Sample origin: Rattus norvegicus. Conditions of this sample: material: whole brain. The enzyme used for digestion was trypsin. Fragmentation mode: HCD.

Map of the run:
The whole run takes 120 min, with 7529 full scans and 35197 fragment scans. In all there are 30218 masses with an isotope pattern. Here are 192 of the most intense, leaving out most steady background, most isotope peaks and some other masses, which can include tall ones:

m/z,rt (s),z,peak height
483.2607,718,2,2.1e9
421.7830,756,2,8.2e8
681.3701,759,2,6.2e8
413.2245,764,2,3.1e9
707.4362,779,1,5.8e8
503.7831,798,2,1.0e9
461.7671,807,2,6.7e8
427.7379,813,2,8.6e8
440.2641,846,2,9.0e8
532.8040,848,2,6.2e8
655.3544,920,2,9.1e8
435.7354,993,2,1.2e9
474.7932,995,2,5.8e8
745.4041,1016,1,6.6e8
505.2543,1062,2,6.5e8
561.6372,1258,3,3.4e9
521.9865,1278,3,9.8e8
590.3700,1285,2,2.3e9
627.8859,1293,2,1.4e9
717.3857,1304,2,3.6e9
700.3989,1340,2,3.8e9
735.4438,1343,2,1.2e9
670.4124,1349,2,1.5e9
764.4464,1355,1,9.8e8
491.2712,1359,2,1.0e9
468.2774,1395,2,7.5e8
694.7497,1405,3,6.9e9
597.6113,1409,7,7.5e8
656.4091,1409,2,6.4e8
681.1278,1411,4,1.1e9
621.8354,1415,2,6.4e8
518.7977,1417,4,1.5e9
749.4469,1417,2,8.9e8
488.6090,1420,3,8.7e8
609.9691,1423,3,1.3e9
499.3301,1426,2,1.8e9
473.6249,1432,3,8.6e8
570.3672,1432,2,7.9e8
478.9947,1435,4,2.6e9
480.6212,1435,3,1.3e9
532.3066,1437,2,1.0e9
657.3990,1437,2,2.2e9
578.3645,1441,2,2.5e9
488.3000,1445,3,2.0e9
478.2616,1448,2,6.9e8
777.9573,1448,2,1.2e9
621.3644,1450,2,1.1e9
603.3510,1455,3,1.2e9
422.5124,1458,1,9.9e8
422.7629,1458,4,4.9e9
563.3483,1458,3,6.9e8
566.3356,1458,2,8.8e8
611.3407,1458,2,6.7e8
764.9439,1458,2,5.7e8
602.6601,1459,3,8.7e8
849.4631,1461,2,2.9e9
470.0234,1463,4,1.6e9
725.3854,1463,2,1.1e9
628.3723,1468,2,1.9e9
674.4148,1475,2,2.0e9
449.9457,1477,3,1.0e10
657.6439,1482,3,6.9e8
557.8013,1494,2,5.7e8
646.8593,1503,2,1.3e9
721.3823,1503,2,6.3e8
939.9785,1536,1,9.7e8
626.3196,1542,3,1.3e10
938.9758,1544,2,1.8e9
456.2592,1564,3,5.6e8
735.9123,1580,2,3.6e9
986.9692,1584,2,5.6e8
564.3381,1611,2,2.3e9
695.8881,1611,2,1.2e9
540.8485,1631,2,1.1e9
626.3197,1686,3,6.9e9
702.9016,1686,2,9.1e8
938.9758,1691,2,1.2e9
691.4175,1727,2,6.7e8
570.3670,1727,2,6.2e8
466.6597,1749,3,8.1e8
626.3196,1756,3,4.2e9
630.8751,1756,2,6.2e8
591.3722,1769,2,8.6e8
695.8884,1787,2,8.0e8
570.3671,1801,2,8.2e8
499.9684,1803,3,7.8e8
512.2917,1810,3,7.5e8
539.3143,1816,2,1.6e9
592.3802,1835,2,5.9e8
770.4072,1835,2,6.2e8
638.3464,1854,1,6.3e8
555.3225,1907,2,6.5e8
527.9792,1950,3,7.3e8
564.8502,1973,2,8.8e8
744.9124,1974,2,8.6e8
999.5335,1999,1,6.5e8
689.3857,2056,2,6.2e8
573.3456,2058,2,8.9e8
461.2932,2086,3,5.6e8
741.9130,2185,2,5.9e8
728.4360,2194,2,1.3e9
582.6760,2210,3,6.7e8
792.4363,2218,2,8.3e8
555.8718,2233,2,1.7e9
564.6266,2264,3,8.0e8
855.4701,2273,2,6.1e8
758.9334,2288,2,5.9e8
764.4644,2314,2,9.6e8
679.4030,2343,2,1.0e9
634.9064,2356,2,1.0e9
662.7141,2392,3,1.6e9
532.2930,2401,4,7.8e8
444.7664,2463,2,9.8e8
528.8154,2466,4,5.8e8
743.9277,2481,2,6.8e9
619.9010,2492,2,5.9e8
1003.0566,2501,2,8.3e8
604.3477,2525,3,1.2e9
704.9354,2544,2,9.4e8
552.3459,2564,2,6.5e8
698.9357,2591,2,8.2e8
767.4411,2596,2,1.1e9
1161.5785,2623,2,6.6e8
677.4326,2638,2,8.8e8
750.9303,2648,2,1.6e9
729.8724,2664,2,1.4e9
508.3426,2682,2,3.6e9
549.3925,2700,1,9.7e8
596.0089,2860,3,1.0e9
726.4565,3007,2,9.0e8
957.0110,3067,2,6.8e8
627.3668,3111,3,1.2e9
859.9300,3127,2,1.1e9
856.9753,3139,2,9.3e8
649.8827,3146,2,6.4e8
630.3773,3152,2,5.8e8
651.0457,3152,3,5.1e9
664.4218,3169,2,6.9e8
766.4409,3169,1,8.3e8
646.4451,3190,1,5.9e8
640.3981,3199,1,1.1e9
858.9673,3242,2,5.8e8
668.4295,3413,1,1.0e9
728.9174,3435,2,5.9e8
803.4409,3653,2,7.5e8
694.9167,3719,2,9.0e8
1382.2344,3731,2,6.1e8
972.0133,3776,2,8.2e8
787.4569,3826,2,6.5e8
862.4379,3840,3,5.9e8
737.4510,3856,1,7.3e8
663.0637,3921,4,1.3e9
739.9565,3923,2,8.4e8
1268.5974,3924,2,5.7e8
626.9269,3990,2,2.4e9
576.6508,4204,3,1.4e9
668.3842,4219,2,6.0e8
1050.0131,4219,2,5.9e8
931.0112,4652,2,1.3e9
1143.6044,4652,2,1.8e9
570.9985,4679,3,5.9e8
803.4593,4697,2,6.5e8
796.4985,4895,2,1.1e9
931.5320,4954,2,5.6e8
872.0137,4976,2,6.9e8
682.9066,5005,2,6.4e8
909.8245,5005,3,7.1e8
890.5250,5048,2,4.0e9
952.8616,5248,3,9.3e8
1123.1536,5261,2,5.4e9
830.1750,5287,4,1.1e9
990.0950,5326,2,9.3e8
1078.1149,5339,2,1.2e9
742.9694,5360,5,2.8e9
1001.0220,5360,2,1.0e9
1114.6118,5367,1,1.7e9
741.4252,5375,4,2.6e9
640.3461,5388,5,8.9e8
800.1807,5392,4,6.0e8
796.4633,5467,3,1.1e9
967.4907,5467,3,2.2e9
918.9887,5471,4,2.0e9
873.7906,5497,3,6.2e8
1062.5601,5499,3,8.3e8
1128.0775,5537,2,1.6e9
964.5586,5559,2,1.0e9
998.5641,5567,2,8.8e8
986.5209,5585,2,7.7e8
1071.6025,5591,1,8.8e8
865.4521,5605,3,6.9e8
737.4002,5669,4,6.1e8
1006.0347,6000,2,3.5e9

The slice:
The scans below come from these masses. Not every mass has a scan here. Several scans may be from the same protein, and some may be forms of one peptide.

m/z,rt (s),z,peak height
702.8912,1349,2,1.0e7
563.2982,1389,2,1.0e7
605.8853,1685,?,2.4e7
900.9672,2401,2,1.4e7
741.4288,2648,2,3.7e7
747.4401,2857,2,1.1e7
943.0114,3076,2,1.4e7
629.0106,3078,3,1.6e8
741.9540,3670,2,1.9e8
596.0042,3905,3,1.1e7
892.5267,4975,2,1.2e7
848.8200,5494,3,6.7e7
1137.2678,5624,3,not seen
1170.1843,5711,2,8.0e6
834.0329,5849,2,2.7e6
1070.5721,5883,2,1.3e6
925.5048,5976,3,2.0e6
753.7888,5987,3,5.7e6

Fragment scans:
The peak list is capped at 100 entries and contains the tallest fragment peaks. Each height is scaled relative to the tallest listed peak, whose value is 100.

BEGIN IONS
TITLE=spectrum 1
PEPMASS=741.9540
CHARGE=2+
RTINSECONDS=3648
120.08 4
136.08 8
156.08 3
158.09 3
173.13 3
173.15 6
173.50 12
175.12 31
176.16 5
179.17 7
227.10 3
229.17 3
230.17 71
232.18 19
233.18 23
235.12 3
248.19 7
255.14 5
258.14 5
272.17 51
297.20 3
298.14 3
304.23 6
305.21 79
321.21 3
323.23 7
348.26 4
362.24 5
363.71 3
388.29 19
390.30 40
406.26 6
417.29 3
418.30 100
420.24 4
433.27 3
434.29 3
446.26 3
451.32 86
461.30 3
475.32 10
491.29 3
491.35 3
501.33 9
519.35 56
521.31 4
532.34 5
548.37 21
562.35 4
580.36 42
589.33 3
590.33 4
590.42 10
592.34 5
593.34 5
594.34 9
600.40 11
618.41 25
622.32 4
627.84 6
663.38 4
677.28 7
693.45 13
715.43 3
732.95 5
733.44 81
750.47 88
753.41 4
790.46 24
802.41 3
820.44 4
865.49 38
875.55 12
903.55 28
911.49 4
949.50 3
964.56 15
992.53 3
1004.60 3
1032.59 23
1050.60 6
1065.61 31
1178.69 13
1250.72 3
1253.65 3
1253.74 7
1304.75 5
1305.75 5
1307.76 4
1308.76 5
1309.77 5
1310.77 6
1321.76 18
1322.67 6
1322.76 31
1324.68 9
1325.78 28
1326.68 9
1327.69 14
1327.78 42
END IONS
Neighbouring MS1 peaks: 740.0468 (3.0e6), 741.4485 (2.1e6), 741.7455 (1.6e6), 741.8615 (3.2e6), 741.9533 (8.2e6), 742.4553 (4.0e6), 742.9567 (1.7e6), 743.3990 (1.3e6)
What each peak is:
451.32	y1+ +K[TMTpro]
580.36	y2+ +E
693.45	y3+ +L
750.47	y4+ +G
865.49	y5+ +D
964.56	y6+ +V
1065.61	y7+ +T
418.30	b1+ +[TMTpro]-L
519.35	b2+ +T
618.41	b3+ +V
733.44	b4+ +D
790.46	b5+ +G
903.55	b6+ +L
1032.59	b7+ +E
434.29	y1-NH3+
562.35	y2-H2O+
501.33	b2-H2O+
600.40	b3-H2O+
715.43	b4-H2O+
390.30	a1+
491.35	a2+
590.42	a3+
875.55	a6+
1004.60	a7+
732.95	p-H2O++
305.21	tag ion
Assignment: [TMTpro]-LTVDGLEK[TMTpro] (confident, 99%)

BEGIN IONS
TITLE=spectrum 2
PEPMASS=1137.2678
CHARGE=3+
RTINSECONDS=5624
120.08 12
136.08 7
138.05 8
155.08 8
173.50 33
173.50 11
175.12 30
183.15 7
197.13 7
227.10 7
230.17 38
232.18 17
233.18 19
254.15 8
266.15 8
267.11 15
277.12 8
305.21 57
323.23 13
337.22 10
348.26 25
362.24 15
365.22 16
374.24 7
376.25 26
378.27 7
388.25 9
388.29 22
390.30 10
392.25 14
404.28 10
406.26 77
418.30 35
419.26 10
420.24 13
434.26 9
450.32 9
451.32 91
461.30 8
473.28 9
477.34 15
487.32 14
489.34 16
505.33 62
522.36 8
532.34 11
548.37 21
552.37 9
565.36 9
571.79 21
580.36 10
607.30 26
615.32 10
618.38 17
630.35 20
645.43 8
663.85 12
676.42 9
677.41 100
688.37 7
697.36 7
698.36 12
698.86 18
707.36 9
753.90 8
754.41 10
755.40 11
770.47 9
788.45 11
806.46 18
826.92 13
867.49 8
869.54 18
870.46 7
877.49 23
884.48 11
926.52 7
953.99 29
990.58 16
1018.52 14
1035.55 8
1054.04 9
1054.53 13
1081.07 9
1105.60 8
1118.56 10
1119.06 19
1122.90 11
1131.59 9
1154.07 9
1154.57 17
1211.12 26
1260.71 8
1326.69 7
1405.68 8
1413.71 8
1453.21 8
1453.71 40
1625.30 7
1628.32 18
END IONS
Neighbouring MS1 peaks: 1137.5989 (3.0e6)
What each peak is:
451.32	y1+ +K[TMTpro]
580.36	y2+ +E
677.41	y3+ +P
806.46	y4+ +E
877.49	y5+ +A
990.58	y6+ +L
376.25	b1+ +[TMTpro]-A
489.34	b2+ +L
618.38	b3+ +E
884.48	b5+ +HE
571.79	b7++ +EE
607.30	b8++ +A
1326.69	b9+ +L
663.85	b9++
1413.71	b10+ +S
707.36	b10++
953.99	b15++
1018.52	b16++ +E
1054.04	b17++ +A
1118.56	b18++ +E
1154.07	b19++ +A
788.45	y4-H2O+
698.36	b10-H2O++
826.92	b13-H2O++
348.26	a1+
1131.59	p-NH3+++
305.21	tag ion
698.86	b10-H2O++ isotope
1054.53	b17++ isotope
1119.06	b18++ isotope
1154.57	b19++ isotope
Assignment: [TMTpro]-ALEHEEEALSLGSVHEAEALLAEPEK[TMTpro] (confident, 99%)

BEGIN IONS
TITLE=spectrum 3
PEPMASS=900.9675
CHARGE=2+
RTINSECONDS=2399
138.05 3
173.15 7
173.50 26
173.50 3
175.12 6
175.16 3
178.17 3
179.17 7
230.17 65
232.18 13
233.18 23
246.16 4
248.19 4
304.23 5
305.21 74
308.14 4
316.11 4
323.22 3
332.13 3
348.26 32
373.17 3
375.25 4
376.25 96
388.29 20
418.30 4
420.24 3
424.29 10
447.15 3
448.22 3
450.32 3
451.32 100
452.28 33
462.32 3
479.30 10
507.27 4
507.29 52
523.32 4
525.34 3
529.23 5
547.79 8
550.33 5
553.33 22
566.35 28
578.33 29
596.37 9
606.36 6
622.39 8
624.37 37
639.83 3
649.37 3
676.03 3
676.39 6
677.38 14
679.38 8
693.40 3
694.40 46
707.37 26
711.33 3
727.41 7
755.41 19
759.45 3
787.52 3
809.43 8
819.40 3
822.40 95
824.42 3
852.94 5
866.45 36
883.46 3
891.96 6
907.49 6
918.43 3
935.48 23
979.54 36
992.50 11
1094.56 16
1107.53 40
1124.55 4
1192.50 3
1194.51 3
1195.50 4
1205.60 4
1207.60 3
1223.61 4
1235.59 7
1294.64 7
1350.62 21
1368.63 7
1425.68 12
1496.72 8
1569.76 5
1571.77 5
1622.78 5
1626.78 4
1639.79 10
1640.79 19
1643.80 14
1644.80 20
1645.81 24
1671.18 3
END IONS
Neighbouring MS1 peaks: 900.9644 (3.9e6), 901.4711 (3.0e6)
What each peak is:
451.32	y1+ +K[TMTpro]
566.35	y2+ +D
694.40	y3+ +Q
809.43	y4+ +D
866.45	y5+ +G
979.54	y6+ +L
1094.56	y7+ +D
547.79	y7++
1223.61	y8+ +E
1294.64	y9+ +A
1425.68	y10+ +M
376.25	b1+ +[TMTpro]-A
507.29	b2+ +M
578.33	b3+ +A
707.37	b4+ +E
822.40	b5+ +D
935.48	b6+ +L
992.50	b7+ +G
1107.53	b8+ +D
1235.59	b9+ +Q
1350.62	b10+ +D
676.39	y3-H2O+
677.38	y3-NH3+
1205.60	y8-H2O+
348.26	a1+
479.30	a2+
550.33	a3+
679.38	a4+
907.49	a6+
1207.60	a9+
891.96	p-H2O++
316.11	int(AED)
332.13	int(MAE)
447.15	int(MAED)
305.21	tag ion
Assignment: [TMTpro]-AMAEDLGDQDK[TMTpro] (confident, 99%)

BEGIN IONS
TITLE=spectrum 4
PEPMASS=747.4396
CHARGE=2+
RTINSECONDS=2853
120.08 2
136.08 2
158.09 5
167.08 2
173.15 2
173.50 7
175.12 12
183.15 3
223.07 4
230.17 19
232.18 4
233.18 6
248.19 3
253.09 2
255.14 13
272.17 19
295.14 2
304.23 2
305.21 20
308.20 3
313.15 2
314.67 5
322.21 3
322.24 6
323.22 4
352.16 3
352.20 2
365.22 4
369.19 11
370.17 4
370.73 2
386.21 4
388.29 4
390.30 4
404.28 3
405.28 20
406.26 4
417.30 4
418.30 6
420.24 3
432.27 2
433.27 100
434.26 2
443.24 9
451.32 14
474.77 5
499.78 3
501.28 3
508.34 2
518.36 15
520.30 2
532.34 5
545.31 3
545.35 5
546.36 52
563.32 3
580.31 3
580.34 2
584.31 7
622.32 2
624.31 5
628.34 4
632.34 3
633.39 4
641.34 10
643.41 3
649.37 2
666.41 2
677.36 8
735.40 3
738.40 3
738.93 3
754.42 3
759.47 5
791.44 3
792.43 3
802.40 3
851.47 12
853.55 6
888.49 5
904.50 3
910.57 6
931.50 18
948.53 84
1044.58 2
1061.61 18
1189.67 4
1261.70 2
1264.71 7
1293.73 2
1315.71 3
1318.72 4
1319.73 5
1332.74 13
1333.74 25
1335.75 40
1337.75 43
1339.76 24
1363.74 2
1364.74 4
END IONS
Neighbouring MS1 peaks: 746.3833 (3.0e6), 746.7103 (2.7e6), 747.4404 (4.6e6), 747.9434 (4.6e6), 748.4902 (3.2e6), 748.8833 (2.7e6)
What each peak is:
175.12	y1+ +R
272.17	y2+ +P
386.21	y3+ +N
584.31	y5+ +PT
641.34	y6+ +G
754.42	y7+ +L
851.47	y8+ +P
948.53	y9+ +P
474.77	y9++
1061.61	y10+ +L
433.27	b1+ +[TMTpro]-Q
546.36	b2+ +L
643.41	b3+ +P
853.55	b5+ +PL
910.57	b6+ +G
158.09	y1-NH3+
255.14	y2-NH3+
369.19	y3-NH3+
624.31	y6-NH3+
931.50	y9-NH3+
1044.58	y10-NH3+
405.28	a1+
518.36	a2+
738.93	p-NH3++
295.14	int(PTN-H2O)
308.20	int(LPP)
313.15	int(PTN)
365.22	int(PPLG)
370.17	int(GPTN)
563.32	int(PPLGPT)
580.31	int(PLGPTN)
305.21	tag ion
Assignment: [TMTpro]-QLPPLGPTNPR (confident, 99%)

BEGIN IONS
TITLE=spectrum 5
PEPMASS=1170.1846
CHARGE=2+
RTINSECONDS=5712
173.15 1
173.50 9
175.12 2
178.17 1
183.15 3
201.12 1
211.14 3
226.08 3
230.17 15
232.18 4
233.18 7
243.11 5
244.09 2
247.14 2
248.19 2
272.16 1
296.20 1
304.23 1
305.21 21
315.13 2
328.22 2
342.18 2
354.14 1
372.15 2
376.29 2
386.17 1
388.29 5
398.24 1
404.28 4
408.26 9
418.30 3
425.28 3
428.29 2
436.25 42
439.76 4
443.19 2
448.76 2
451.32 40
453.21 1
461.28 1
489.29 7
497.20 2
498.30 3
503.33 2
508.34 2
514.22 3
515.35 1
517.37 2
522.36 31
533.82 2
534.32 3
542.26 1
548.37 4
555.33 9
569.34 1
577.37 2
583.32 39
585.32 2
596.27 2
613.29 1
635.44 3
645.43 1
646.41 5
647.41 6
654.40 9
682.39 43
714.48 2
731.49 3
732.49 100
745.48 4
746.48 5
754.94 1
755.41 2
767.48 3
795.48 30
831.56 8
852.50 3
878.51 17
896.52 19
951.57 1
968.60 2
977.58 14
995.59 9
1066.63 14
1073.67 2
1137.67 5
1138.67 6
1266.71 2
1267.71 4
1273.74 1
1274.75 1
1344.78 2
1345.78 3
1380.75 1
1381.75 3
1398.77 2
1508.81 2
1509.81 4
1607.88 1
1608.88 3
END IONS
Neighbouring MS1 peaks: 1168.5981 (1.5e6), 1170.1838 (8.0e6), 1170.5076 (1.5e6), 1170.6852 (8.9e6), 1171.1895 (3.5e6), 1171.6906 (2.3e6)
What each peak is:
451.32	y1+ +K[TMTpro]
522.36	y2+ +A
635.44	y3+ +L
732.49	y4+ +P
831.56	y5+ +V
1073.67	y7+ +NQ
1273.74	y9+ +AE
1344.78	y10+ +A
436.25	b1+ +[TMTpro]-M
583.32	b2+ +F
682.39	b3+ +V
795.48	b4+ +L
896.52	b5+ +T
995.59	b6+ +V
1066.63	b7+ +A
1137.67	b8+ +A
1266.71	b9+ +E
1380.75	b10+ +N
1508.81	b11+ +Q
1607.88	b12+ +V
714.48	y4-H2O+
878.51	b5-H2O+
977.58	b6-H2O+
408.26	a1+
555.33	a2+
654.40	a3+
767.48	a4+
183.15	int(PL-CO)
201.12	int(TV)
211.14	int(PL)
226.08	int(EN-H2O)
243.11	int(NQ)
244.09	int(EN)
247.14	int(FV)
272.16	int(TVA)
315.13	int(AEN)
342.18	int(NQV)
354.14	int(ENQ-H2O)
372.15	int(ENQ)
386.17	int(AAEN)
443.19	int(AENQ)
461.28	int(FVLT)
305.21	tag ion
1138.67	b8+ isotope
1274.75	y9+ isotope
1509.81	b11+ isotope
Assignment: [TMTpro]-MFVLTVAAENQVPLAK[TMTpro] (confident, 99%)

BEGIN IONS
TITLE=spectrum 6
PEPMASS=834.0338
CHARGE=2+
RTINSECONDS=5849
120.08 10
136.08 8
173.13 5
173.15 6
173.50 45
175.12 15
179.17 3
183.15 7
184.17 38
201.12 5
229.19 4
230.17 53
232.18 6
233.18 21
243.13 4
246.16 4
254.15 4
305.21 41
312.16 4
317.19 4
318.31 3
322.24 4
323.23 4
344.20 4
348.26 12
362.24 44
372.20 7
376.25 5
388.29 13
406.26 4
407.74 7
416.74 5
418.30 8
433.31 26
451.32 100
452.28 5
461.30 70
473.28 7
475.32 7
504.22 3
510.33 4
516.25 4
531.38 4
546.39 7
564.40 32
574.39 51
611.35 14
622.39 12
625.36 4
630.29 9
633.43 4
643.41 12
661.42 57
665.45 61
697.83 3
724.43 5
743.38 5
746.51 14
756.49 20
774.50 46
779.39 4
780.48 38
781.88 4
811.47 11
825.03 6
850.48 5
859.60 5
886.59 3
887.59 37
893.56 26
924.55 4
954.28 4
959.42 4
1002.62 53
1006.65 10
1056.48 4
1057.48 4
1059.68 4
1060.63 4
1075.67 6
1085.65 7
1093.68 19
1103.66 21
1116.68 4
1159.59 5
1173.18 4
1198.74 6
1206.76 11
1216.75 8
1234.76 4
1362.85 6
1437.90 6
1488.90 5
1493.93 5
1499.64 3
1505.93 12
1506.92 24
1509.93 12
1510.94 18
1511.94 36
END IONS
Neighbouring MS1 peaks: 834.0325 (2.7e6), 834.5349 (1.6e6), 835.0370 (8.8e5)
What each peak is:
451.32	y1+ +K[TMTpro]
564.40	y2+ +L
665.45	y3+ +T
780.48	y4+ +D
893.56	y5+ +I
1006.65	y6+ +L
1093.68	y7+ +S
1206.76	y8+ +L
362.24	b1+ +[TMTpro]-G
461.30	b2+ +V
574.39	b3+ +L
661.42	b4+ +S
774.50	b5+ +L
887.59	b6+ +I
1002.62	b7+ +D
1103.66	b8+ +T
1216.75	b9+ +L
1075.67	y7-H2O+
643.41	b4-H2O+
756.49	b5-H2O+
1085.65	b8-H2O+
1198.74	b9-H2O+
433.31	a2+
546.39	a3+
633.43	a4+
746.51	a5+
859.60	a6+
825.03	p-H2O++
173.13	int(LS-CO)
201.12	int(LS)
305.21	tag ion
Assignment: [TMTpro]-GVLSLIDTLK[TMTpro] (confident, 99%)

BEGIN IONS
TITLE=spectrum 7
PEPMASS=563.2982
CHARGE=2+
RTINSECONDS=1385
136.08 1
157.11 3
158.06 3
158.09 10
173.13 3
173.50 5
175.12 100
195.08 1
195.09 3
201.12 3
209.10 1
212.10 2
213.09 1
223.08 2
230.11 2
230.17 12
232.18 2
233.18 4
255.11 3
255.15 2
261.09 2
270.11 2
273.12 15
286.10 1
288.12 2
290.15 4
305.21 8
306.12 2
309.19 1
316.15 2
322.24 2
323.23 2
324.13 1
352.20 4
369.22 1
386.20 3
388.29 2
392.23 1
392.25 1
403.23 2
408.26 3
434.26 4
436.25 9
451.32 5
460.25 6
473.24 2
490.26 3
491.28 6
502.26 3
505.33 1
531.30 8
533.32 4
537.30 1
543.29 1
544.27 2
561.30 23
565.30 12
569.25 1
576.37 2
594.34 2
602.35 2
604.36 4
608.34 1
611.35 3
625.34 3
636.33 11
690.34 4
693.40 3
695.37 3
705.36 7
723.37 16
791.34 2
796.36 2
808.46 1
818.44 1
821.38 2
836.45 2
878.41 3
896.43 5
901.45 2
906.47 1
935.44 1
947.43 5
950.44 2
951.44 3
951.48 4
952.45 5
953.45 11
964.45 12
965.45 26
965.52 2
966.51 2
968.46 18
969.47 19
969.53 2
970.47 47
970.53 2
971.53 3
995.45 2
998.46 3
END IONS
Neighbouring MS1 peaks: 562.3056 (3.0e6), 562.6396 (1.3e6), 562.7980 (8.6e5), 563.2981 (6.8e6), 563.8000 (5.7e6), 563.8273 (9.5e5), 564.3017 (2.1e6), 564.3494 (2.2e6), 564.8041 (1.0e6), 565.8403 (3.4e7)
What each peak is:
175.12	y1+ +R
290.15	y2+ +D
403.23	y3+ +I
490.26	y4+ +S
561.30	y5+ +A
690.34	y6+ +E
436.25	b1+ +[TMTpro]-M
565.30	b2+ +E
636.33	b3+ +A
723.37	b4+ +S
836.45	b5+ +I
951.48	b6+ +D
157.11	y1-H2O+
158.09	y1-NH3+
273.12	y2-NH3+
386.20	y3-NH3+
473.24	y4-NH3+
543.29	y5-H2O+
544.27	y5-NH3+
705.36	b4-H2O+
818.44	b5-H2O+
408.26	a1+
537.30	a2+
608.34	a3+
695.37	a4+
808.46	a5+
173.13	int(SI-CO)
201.12	int(SI)
270.11	int(EAS-H2O)
288.12	int(EAS)
316.15	int(SID)
305.21	tag ion
Assignment: [TMTpro]-MEASIDR (confident, 99%)

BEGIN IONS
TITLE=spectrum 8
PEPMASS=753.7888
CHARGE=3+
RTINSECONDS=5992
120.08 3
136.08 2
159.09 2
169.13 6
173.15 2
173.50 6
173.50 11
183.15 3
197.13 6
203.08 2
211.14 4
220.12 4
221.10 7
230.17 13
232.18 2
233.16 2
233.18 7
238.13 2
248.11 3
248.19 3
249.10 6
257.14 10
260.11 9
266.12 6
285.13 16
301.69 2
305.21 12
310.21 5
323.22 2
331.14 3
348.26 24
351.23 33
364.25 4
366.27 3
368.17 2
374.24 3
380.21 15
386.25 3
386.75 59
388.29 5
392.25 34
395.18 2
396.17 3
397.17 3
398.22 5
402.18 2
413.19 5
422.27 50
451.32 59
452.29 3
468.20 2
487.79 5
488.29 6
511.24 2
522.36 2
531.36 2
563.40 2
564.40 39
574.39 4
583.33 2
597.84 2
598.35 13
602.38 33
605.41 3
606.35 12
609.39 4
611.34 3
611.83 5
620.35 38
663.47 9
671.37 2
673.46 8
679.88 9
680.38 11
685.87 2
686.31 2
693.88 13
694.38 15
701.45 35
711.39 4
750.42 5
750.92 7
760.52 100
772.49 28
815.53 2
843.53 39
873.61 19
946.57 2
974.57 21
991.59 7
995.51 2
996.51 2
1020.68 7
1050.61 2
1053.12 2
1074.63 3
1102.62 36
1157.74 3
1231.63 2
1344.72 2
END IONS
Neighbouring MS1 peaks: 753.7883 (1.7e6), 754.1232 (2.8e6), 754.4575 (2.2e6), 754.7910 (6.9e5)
What each peak is:
451.32	y1+ +K[TMTpro]
564.40	y2+ +L
663.47	y3+ +V
760.52	y4+ +P
873.61	y5+ +L
1020.68	y6+ +F
1157.74	y7+ +H
392.25	b1+ +[TMTpro]-S
602.38	b3+ +PL
701.45	b4+ +V
772.49	b5+ +A
843.53	b6+ +A
974.57	b7+ +M
1102.62	b8+ +Q
620.35	b9++ +H
693.88	b10++ +F
750.42	b11++ +L
611.34	b9-H2O++
611.83	b9-NH3++
364.25	a1+
574.39	a3+
673.46	a4+
815.53	a6+
946.57	a7+
1074.63	a8+
169.13	int(PV-CO)
183.15	int(PL-CO)
197.13	int(PV)
203.08	int(AM)
211.14	int(PL)
238.13	int(QH-CO)
257.14	int(HF-CO)
260.11	int(MQ)
266.12	int(QH)
285.13	int(HF)
310.21	int(PLV)
331.14	int(AMQ)
397.17	int(MQH)
398.22	int(HFL)
402.18	int(AAMQ)
413.19	int(QHF)
452.29	int(PLVAA)
468.20	int(AMQH)
583.33	int(PLVAAM)
120.08	immonium F
305.21	tag ion
694.38	b10++ isotope
750.92	b11++ isotope
Assignment: [TMTpro]-SPLVAAMQHFLPVLK[TMTpro] (confident, 99%)

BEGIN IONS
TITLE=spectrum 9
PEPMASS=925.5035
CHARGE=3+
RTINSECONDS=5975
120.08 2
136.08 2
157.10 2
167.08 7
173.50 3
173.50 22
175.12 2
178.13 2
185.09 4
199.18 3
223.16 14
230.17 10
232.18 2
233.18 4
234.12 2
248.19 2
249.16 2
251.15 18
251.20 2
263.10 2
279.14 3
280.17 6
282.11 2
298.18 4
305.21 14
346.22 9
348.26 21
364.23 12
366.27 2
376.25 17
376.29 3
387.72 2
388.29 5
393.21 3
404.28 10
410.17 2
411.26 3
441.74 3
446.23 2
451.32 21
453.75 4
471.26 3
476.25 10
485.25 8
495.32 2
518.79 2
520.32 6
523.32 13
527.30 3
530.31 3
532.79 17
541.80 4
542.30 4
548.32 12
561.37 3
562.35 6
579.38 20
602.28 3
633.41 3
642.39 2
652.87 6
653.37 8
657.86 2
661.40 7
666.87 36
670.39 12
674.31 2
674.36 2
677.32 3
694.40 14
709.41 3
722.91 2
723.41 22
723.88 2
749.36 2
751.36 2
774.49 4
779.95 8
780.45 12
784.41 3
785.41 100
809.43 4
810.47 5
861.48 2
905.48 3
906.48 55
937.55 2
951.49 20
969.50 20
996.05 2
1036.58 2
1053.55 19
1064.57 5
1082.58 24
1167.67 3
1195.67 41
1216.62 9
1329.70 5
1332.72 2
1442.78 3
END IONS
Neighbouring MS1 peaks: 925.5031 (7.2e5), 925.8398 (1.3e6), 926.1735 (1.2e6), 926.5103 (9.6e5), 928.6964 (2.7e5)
What each peak is:
451.32	y1+ +K[TMTpro]
579.38	y2+ +Q
694.40	y3+ +D
809.43	y4+ +D
906.48	y5+ +P
453.75	y5++
1053.55	y6+ +F
1216.62	y7+ +Y
1329.70	y8+ +L
1442.78	y9+ +L
376.25	b1+ +[TMTpro]-A
523.32	b2+ +F
670.39	b3+ +F
785.41	b4+ +D
969.50	b6+ +PS
1082.58	b7+ +L
1195.67	b8+ +L
1332.72	b9+ +H
666.87	b9++
723.41	b10++ +L
779.95	b11++ +L
861.48	b12++ +Y
561.37	y2-H2O+
562.35	y2-NH3+
951.49	b6-H2O+
1064.57	b7-H2O+
657.86	b9-H2O++
348.26	a1+
495.32	a2+
642.39	a3+
1167.67	a8+
157.10	int(PS-CO)
167.08	int(PS-H2O)
185.09	int(PS)
223.16	int(LH-CO)
251.15	int(LH)
263.10	int(FD)
280.17	int(PSL-H2O)
298.18	int(PSL)
364.23	int(LLH)
410.17	int(FFD)
411.26	int(PSLL)
527.30	int(HLLY)
548.32	int(PSLLH)
661.40	int(PSLLHL)
120.08	immonium F
136.08	immonium Y
305.21	tag ion
780.45	b11++ isotope
Assignment: [TMTpro]-AFFDPSLLHLLYFPDDQK[TMTpro] (confident, 99%)

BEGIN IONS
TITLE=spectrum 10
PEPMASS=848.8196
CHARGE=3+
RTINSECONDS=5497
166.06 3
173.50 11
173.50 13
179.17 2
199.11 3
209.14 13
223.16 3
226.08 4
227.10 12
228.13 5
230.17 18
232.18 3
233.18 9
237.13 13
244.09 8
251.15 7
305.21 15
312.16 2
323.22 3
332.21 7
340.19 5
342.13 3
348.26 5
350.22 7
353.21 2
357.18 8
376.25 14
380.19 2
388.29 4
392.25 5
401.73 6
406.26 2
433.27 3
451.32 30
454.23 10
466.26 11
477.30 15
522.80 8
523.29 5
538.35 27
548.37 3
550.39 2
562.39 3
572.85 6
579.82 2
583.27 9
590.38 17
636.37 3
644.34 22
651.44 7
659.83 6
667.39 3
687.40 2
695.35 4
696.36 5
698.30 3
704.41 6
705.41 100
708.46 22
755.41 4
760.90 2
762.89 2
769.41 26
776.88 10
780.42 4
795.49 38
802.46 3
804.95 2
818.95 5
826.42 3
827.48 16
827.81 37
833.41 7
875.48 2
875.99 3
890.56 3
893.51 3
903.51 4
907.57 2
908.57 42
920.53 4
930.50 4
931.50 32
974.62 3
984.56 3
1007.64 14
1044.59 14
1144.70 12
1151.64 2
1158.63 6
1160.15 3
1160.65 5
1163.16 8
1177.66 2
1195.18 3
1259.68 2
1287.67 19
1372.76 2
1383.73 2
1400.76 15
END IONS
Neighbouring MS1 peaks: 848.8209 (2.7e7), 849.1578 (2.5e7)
What each peak is:
451.32	y1+ +K[TMTpro]
538.35	y2+ +S
651.44	y3+ +L
708.46	y4+ +G
795.49	y5+ +S
908.57	y6+ +L
1007.64	y7+ +V
1144.70	y8+ +H
572.85	y8++
920.53	y14++
376.25	b1+ +[TMTpro]-A
477.30	b2+ +T
590.38	b3+ +I
705.41	b4+ +D
802.46	b5+ +P
931.50	b6+ +E
1044.59	b7+ +L
1158.63	b8+ +N
1287.67	b9+ +E
1400.76	b10+ +I
769.41	b11++ +H
818.95	b12++ +V
875.48	b13++ +L
890.56	y6-H2O+
687.40	b4-H2O+
1383.73	b10-NH3+
760.90	b11-NH3++
348.26	a1+
562.39	a3+
903.51	a6+
1259.68	a9+
1372.76	a10+
199.11	int(PE-CO)
209.14	int(HV-CO)
223.16	int(IH-CO)
226.08	int(NE-H2O)
227.10	int(PE)
228.13	int(LN)
237.13	int(HV)
244.09	int(NE)
251.15	int(IH)
340.19	int(PEL)
342.13	int(DPE)
350.22	int(IHV)
357.18	int(ELN)
380.19	int(EIH)
454.23	int(PELN)
583.27	int(PELNE)
696.36	int(PELNEI)
305.21	tag ion
875.99	b13++ isotope
Assignment: [TMTpro]-ATIDPELNEIHVLSGLSK[TMTpro] (confident, 99%)

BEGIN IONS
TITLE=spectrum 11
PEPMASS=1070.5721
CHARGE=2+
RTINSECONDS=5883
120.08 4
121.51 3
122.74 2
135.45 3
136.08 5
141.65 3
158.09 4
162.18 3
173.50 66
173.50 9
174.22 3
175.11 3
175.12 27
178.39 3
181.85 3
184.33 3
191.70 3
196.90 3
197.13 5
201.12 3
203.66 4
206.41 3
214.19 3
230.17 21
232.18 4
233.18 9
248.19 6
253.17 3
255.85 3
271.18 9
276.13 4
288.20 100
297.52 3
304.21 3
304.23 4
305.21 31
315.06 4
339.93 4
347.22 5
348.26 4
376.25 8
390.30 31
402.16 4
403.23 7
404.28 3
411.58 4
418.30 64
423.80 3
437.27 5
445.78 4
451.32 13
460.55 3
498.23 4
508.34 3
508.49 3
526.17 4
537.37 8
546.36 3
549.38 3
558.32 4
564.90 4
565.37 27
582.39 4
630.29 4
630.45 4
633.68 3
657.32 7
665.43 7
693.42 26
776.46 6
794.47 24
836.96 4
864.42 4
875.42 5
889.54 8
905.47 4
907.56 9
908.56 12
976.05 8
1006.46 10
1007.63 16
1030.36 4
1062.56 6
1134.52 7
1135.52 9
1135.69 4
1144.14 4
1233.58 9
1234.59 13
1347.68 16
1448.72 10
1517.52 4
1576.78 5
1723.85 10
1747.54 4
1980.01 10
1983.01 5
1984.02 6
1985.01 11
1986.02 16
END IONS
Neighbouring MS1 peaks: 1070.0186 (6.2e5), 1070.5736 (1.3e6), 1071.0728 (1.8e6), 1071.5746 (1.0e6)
What each peak is:
175.12	y1+ +R
288.20	y2+ +L
403.23	y3+ +D
875.42	y7+
1006.46	y8+ +M
1134.52	y9+ +Q
1233.58	y10+ +V
418.30	b1+ +[TMTpro]-L
565.37	b2+ +F
693.42	b3+ +Q
794.47	b4+ +T
907.56	b5+ +I
158.09	y1-NH3+
271.18	y2-NH3+
776.46	b4-H2O+
889.54	b5-H2O+
390.30	a1+
537.37	a2+
665.43	a3+
276.13	int(FQ)
120.08	immonium F
305.21	tag ion
1135.52	y9+ isotope
1234.59	y10+ isotope
Assignment: [TMTpro]-LFQTIVQMTQNEDLR (confident, 99%)

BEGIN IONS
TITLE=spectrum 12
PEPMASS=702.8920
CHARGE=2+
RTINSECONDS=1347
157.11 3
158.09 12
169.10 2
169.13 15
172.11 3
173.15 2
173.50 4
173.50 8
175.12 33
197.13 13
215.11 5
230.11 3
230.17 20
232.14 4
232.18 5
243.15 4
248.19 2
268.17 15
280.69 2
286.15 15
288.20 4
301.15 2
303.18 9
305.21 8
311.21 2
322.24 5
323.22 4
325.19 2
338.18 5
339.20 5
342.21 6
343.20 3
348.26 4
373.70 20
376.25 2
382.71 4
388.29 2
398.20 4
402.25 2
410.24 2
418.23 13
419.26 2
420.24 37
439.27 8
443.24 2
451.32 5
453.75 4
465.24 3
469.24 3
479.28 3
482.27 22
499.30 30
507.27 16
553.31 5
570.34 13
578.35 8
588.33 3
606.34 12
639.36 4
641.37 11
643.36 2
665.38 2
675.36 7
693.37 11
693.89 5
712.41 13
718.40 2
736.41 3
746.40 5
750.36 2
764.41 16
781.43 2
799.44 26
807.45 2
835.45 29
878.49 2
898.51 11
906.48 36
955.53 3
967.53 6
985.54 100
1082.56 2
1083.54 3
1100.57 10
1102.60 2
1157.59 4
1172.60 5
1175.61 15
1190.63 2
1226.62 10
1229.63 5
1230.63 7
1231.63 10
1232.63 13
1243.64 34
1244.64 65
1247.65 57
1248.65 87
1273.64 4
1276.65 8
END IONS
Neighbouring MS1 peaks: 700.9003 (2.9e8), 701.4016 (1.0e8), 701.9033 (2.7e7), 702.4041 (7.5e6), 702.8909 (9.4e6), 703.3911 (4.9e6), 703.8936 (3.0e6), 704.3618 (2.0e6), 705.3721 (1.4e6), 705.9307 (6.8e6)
What each peak is:
175.12	y1+ +R
232.14	y2+ +G
303.18	y3+ +A
402.25	y4+ +V
499.30	y5+ +P
570.34	y6+ +A
641.37	y7+ +A
712.41	y8+ +A
799.44	y9+ +S
898.51	y10+ +V
985.54	y11+ +S
420.24	b1+ +[TMTpro]-D
507.27	b2+ +S
606.34	b3+ +V
693.37	b4+ +S
764.41	b5+ +A
835.45	b6+ +A
906.48	b7+ +A
1102.60	b9+ +PV
157.11	y1-H2O+
158.09	y1-NH3+
215.11	y2-NH3+
286.15	y3-NH3+
482.27	y5-NH3+
553.31	y6-NH3+
781.43	y9-H2O+
967.53	y11-H2O+
588.33	b3-H2O+
675.36	b4-H2O+
746.40	b5-H2O+
479.28	a2+
578.35	a3+
665.38	a4+
736.41	a5+
807.45	a6+
878.49	a7+
693.89	p-H2O++
169.10	int(AP)
169.13	int(PV-CO)
197.13	int(PV)
230.11	int(SAA)
268.17	int(APV)
301.15	int(SAAA)
325.19	int(PVAG)
339.20	int(AAPV)
305.21	tag ion
Assignment: [TMTpro]-DSVSAAAPVAGR (confident, 99%)

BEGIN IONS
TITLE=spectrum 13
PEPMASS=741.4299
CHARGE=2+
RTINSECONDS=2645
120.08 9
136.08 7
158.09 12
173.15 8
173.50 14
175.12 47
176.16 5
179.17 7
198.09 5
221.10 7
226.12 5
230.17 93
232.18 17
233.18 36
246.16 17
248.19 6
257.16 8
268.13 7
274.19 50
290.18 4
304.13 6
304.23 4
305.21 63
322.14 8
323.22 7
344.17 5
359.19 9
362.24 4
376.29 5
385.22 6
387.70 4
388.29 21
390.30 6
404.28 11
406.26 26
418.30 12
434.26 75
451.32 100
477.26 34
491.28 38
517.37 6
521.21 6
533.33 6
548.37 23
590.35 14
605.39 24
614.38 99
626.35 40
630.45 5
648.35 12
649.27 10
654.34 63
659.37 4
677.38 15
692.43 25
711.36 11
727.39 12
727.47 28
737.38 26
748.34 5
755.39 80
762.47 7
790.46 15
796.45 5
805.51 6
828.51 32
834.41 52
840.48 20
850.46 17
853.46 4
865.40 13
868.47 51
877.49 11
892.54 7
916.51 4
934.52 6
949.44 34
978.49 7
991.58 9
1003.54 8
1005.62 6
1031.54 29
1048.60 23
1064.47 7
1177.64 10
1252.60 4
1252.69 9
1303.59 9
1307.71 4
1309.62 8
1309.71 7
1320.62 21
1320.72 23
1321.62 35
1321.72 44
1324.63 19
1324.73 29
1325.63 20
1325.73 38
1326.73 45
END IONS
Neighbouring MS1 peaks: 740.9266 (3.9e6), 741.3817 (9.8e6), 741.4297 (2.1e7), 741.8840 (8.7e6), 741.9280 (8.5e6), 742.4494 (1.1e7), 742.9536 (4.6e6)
What each peak is:
451.32	y1+ +K[TMTpro]
614.38	y2+ +Y
727.47	y3+ +I
828.51	y4+ +T
991.58	y5+ +Y
1048.60	y6+ +G
434.26	b1+ +[TMTpro]-E
491.28	b2+ +G
654.34	b3+ +Y
755.39	b4+ +T
868.47	b5+ +I
1031.54	b6+ +Y
737.38	b4-H2O+
850.46	b5-H2O+
406.26	a1+
626.35	a3+
727.39	a4+
840.48	a5+
1003.54	a6+
304.13	int(GYT-H2O)
322.14	int(GYT)
136.08	immonium Y
305.21	tag ion
Assignment: [TMTpro]-EGYTIYK[TMTpro] (confident, 99%)
Probably mixed in: [TMTpro]-GDISLSGPK[TMTpro], 2+, precursor 741.44. Ions: b2+ 477.26, y2+ 548.37, b3+ 590.35, y3+ 605.39, b4+ 677.38, y4+ 692.43, b5+ 790.46, y5+ 805.51, b6+ 877.49, y6+ 892.54, b7+ 934.52, y7+ 1005.62

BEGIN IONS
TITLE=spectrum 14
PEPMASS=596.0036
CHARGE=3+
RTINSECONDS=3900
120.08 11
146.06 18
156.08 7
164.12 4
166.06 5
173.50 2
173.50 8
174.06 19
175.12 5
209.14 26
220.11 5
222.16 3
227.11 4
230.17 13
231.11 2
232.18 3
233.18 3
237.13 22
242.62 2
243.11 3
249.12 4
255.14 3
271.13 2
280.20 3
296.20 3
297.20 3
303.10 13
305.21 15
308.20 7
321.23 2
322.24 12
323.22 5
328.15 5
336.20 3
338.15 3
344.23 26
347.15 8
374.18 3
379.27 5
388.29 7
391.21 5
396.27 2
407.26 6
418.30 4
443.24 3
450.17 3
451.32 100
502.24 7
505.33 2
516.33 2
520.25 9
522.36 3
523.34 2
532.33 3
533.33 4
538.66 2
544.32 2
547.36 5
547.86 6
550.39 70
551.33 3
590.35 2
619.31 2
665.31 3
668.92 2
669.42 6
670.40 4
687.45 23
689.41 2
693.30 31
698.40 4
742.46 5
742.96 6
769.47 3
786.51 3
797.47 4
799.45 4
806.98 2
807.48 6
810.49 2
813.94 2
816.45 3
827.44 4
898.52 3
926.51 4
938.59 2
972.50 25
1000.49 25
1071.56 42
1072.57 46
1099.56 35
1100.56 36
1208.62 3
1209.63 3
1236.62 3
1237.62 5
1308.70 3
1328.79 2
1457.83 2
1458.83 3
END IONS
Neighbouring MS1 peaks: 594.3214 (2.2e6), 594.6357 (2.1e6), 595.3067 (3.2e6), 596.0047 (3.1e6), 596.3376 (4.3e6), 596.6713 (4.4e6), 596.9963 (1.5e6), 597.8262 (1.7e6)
What each peak is:
451.32	y1+ +K[TMTpro]
550.39	y2+ +V
687.45	y3+ +H
344.23	y3++
786.51	y4+ +V
547.36	y7++ +PPL
668.92	y9++ +SR
742.46	y10++ +F
806.98	y11++ +E
174.06	b1+ +[Acetyl]-M
303.10	b2+ +E
450.17	b3+ +F
693.30	b5+ +SR
347.15	b5++
1000.49	b8+ +PPL
1099.56	b9+ +V
1236.62	b10+ +H
338.15	b5-H2O++
146.06	a1+
665.31	a5+
972.50	a8+
1071.56	a9+
1208.62	a10+
209.14	int(VH-CO)
237.13	int(VH)
308.20	int(PPL)
336.20	int(VHV)
391.21	int(FSR)
407.26	int(PPLV)
520.25	int(EFSR)
544.32	int(PPLVH)
120.08	immonium F
305.21	tag ion
547.86	y7++ isotope
742.96	y10++ isotope
1072.57	a9+ isotope
1100.56	b9+ isotope
1209.63	a10+ isotope
1237.62	b10+ isotope
Assignment: [Acetyl]-MEFSRPPLVHVK[TMTpro] (confident, 99%)

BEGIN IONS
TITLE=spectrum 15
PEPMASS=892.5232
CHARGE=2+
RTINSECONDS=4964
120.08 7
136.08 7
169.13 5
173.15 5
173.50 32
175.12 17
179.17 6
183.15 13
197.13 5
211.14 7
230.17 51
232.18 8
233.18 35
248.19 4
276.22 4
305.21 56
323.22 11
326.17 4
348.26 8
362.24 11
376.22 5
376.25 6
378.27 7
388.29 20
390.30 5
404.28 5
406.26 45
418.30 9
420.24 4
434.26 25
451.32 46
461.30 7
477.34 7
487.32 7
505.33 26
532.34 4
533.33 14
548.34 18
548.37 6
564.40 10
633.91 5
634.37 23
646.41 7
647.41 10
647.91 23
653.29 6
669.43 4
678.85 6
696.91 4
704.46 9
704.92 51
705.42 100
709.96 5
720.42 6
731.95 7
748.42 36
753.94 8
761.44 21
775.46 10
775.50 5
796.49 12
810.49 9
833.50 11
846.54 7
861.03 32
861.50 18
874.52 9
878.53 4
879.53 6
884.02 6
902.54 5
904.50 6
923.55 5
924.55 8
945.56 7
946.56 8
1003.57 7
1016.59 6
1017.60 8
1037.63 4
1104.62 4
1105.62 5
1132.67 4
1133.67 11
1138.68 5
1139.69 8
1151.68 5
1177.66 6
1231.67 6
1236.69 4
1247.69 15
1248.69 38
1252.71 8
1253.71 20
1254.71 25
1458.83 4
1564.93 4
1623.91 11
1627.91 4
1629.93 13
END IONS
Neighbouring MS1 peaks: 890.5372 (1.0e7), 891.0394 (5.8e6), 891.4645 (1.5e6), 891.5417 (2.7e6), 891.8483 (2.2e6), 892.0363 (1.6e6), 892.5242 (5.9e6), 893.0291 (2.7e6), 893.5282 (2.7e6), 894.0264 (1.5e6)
What each peak is:
451.32	y1+ +K[TMTpro]
564.40	y2+ +I
434.26	b1+ +[TMTpro]-E
533.33	b2+ +V
646.41	b3+ +L
761.44	b4+ +D
874.52	b5+ +I
945.56	b6+ +A
1016.59	b7+ +A
704.46	y4-CH4SO+
775.50	y5-CH4SO+
846.54	y6-CH4SO+
406.26	a1+
505.33	a2+
884.02	p-NH3++
305.21	tag ion
946.56	b6+ isotope
Assignment: [TMTpro]-EVLDIAAGM[Oxidation]IK[TMTpro] (confident, 99%)

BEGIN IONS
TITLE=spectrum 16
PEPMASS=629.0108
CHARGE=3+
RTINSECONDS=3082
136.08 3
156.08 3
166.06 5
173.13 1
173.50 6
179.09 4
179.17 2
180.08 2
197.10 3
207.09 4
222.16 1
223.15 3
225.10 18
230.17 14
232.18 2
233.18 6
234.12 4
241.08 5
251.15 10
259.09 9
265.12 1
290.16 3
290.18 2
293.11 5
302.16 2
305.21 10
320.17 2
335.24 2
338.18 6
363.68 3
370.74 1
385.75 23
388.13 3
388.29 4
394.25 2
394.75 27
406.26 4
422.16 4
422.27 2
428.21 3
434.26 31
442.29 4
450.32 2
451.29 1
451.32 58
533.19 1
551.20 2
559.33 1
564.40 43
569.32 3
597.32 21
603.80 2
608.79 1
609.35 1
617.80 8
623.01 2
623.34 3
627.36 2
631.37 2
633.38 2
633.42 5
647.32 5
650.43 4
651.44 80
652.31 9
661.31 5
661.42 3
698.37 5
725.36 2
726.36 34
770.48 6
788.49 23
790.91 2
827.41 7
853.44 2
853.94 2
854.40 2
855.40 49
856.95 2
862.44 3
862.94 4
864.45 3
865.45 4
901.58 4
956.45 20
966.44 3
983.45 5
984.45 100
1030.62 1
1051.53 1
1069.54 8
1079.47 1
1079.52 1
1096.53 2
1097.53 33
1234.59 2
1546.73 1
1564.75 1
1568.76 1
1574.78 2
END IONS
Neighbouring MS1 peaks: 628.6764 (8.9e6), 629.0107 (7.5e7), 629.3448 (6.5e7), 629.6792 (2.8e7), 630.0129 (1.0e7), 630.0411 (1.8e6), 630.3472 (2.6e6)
What each peak is:
451.32	y1+ +K[TMTpro]
564.40	y2+ +L
651.44	y3+ +S
788.49	y4+ +H
394.75	y4++
901.58	y5+ +I
451.29	y5++
1030.62	y6+ +E
434.26	b1+ +[TMTpro]-E
597.32	b2+ +Y
726.36	b3+ +E
855.40	b4+ +E
984.45	b5+ +E
1097.53	b6+ +I
1234.59	b7+ +H
617.80	b7++
661.31	b8++ +S
633.42	y3-H2O+
770.48	y4-H2O+
385.75	y4-H2O++
442.29	y5-H2O++
966.44	b5-H2O+
1079.52	b6-H2O+
608.79	b7-H2O++
652.31	b8-H2O++
406.26	a1+
569.32	a2+
698.37	a3+
827.41	a4+
956.45	a5+
1069.54	a6+
623.01	p-H2O+++
623.34	p-NH3+++
197.10	int(HS-CO)
207.09	int(HS-H2O)
223.15	int(IH-CO)
225.10	int(HS)
241.08	int(EE-H2O)
251.15	int(IH)
259.09	int(EE)
265.12	int(YE-CO)
293.11	int(YE)
320.17	int(IHS-H2O)
338.18	int(IHS)
388.13	int(EEE)
422.16	int(YEE)
551.20	int(YEEE)
136.08	immonium Y
305.21	tag ion
Assignment: [TMTpro]-EYEEEIHSLK[TMTpro] (confident, 99%)

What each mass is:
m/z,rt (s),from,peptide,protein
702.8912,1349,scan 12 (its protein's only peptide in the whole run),[TMTpro]-DSVSAAAPVAGR,Arhgap17 (rests on one peptide)
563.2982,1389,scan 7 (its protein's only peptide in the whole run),[TMTpro]-MEASIDR,Gng2 (rests on one peptide)
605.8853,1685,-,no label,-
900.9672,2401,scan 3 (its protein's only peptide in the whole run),[TMTpro]-AMAEDLGDQDK[TMTpro],Rtf1 (rests on one peptide)
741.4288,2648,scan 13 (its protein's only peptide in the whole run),[TMTpro]-EGYTIYK[TMTpro],Cluh (rests on one peptide)
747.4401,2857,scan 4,[TMTpro]-QLPPLGPTNPR,Syngap1 (or a close relative)
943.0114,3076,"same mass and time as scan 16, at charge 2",[TMTpro]-EYEEEIHSLK[TMTpro],Syngap1 (or a close relative)
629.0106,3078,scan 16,[TMTpro]-EYEEEIHSLK[TMTpro],Syngap1 (or a close relative)
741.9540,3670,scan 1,[TMTpro]-LTVDGLEK[TMTpro],Mapre3
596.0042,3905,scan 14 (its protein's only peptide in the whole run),[Acetyl]-MEFSRPPLVHVK[TMTpro],Sult1a1 (rests on one peptide)
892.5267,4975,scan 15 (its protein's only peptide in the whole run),[TMTpro]-EVLDIAAGM[Oxidation]IK[TMTpro],Metap1 (rests on one peptide)
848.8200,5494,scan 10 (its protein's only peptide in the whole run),[TMTpro]-ATIDPELNEIHVLSGLSK[TMTpro],Mkln1 (rests on one peptide)
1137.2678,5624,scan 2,[TMTpro]-ALEHEEEALSLGSVHEAEALLAEPEK[TMTpro],Pigs
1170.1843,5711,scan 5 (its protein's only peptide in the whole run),[TMTpro]-MFVLTVAAENQVPLAK[TMTpro],Cdh2 (rests on one peptide)
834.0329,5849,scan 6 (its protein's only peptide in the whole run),[TMTpro]-GVLSLIDTLK[TMTpro],Apbb2 (rests on one peptide)
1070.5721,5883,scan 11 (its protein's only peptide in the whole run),[TMTpro]-LFQTIVQMTQNEDLR,Hace1 (rests on one peptide)
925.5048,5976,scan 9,[TMTpro]-AFFDPSLLHLLYFPDDQK[TMTpro],Pigs
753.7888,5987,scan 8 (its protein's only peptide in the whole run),[TMTpro]-SPLVAAMQHFLPVLK[TMTpro],Ipo7 (rests on one peptide)

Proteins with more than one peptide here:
- Scans 2 and 9: 2 peptides of GPI-anchor transamidase component PIGS (Pigs, Q5XI31). These scans cover residues 111-136 and 501-518 of its 555 residues.
- Scans 4 and 16: 2 peptides of Isoform 4 of Ras/Rap GTPase-activating protein SynGAP (Syngap1, Q9QUH6-4). These scans cover residues 1024-1033 and 1126-1136 of its 1171 residues. Each could also come from a close relative.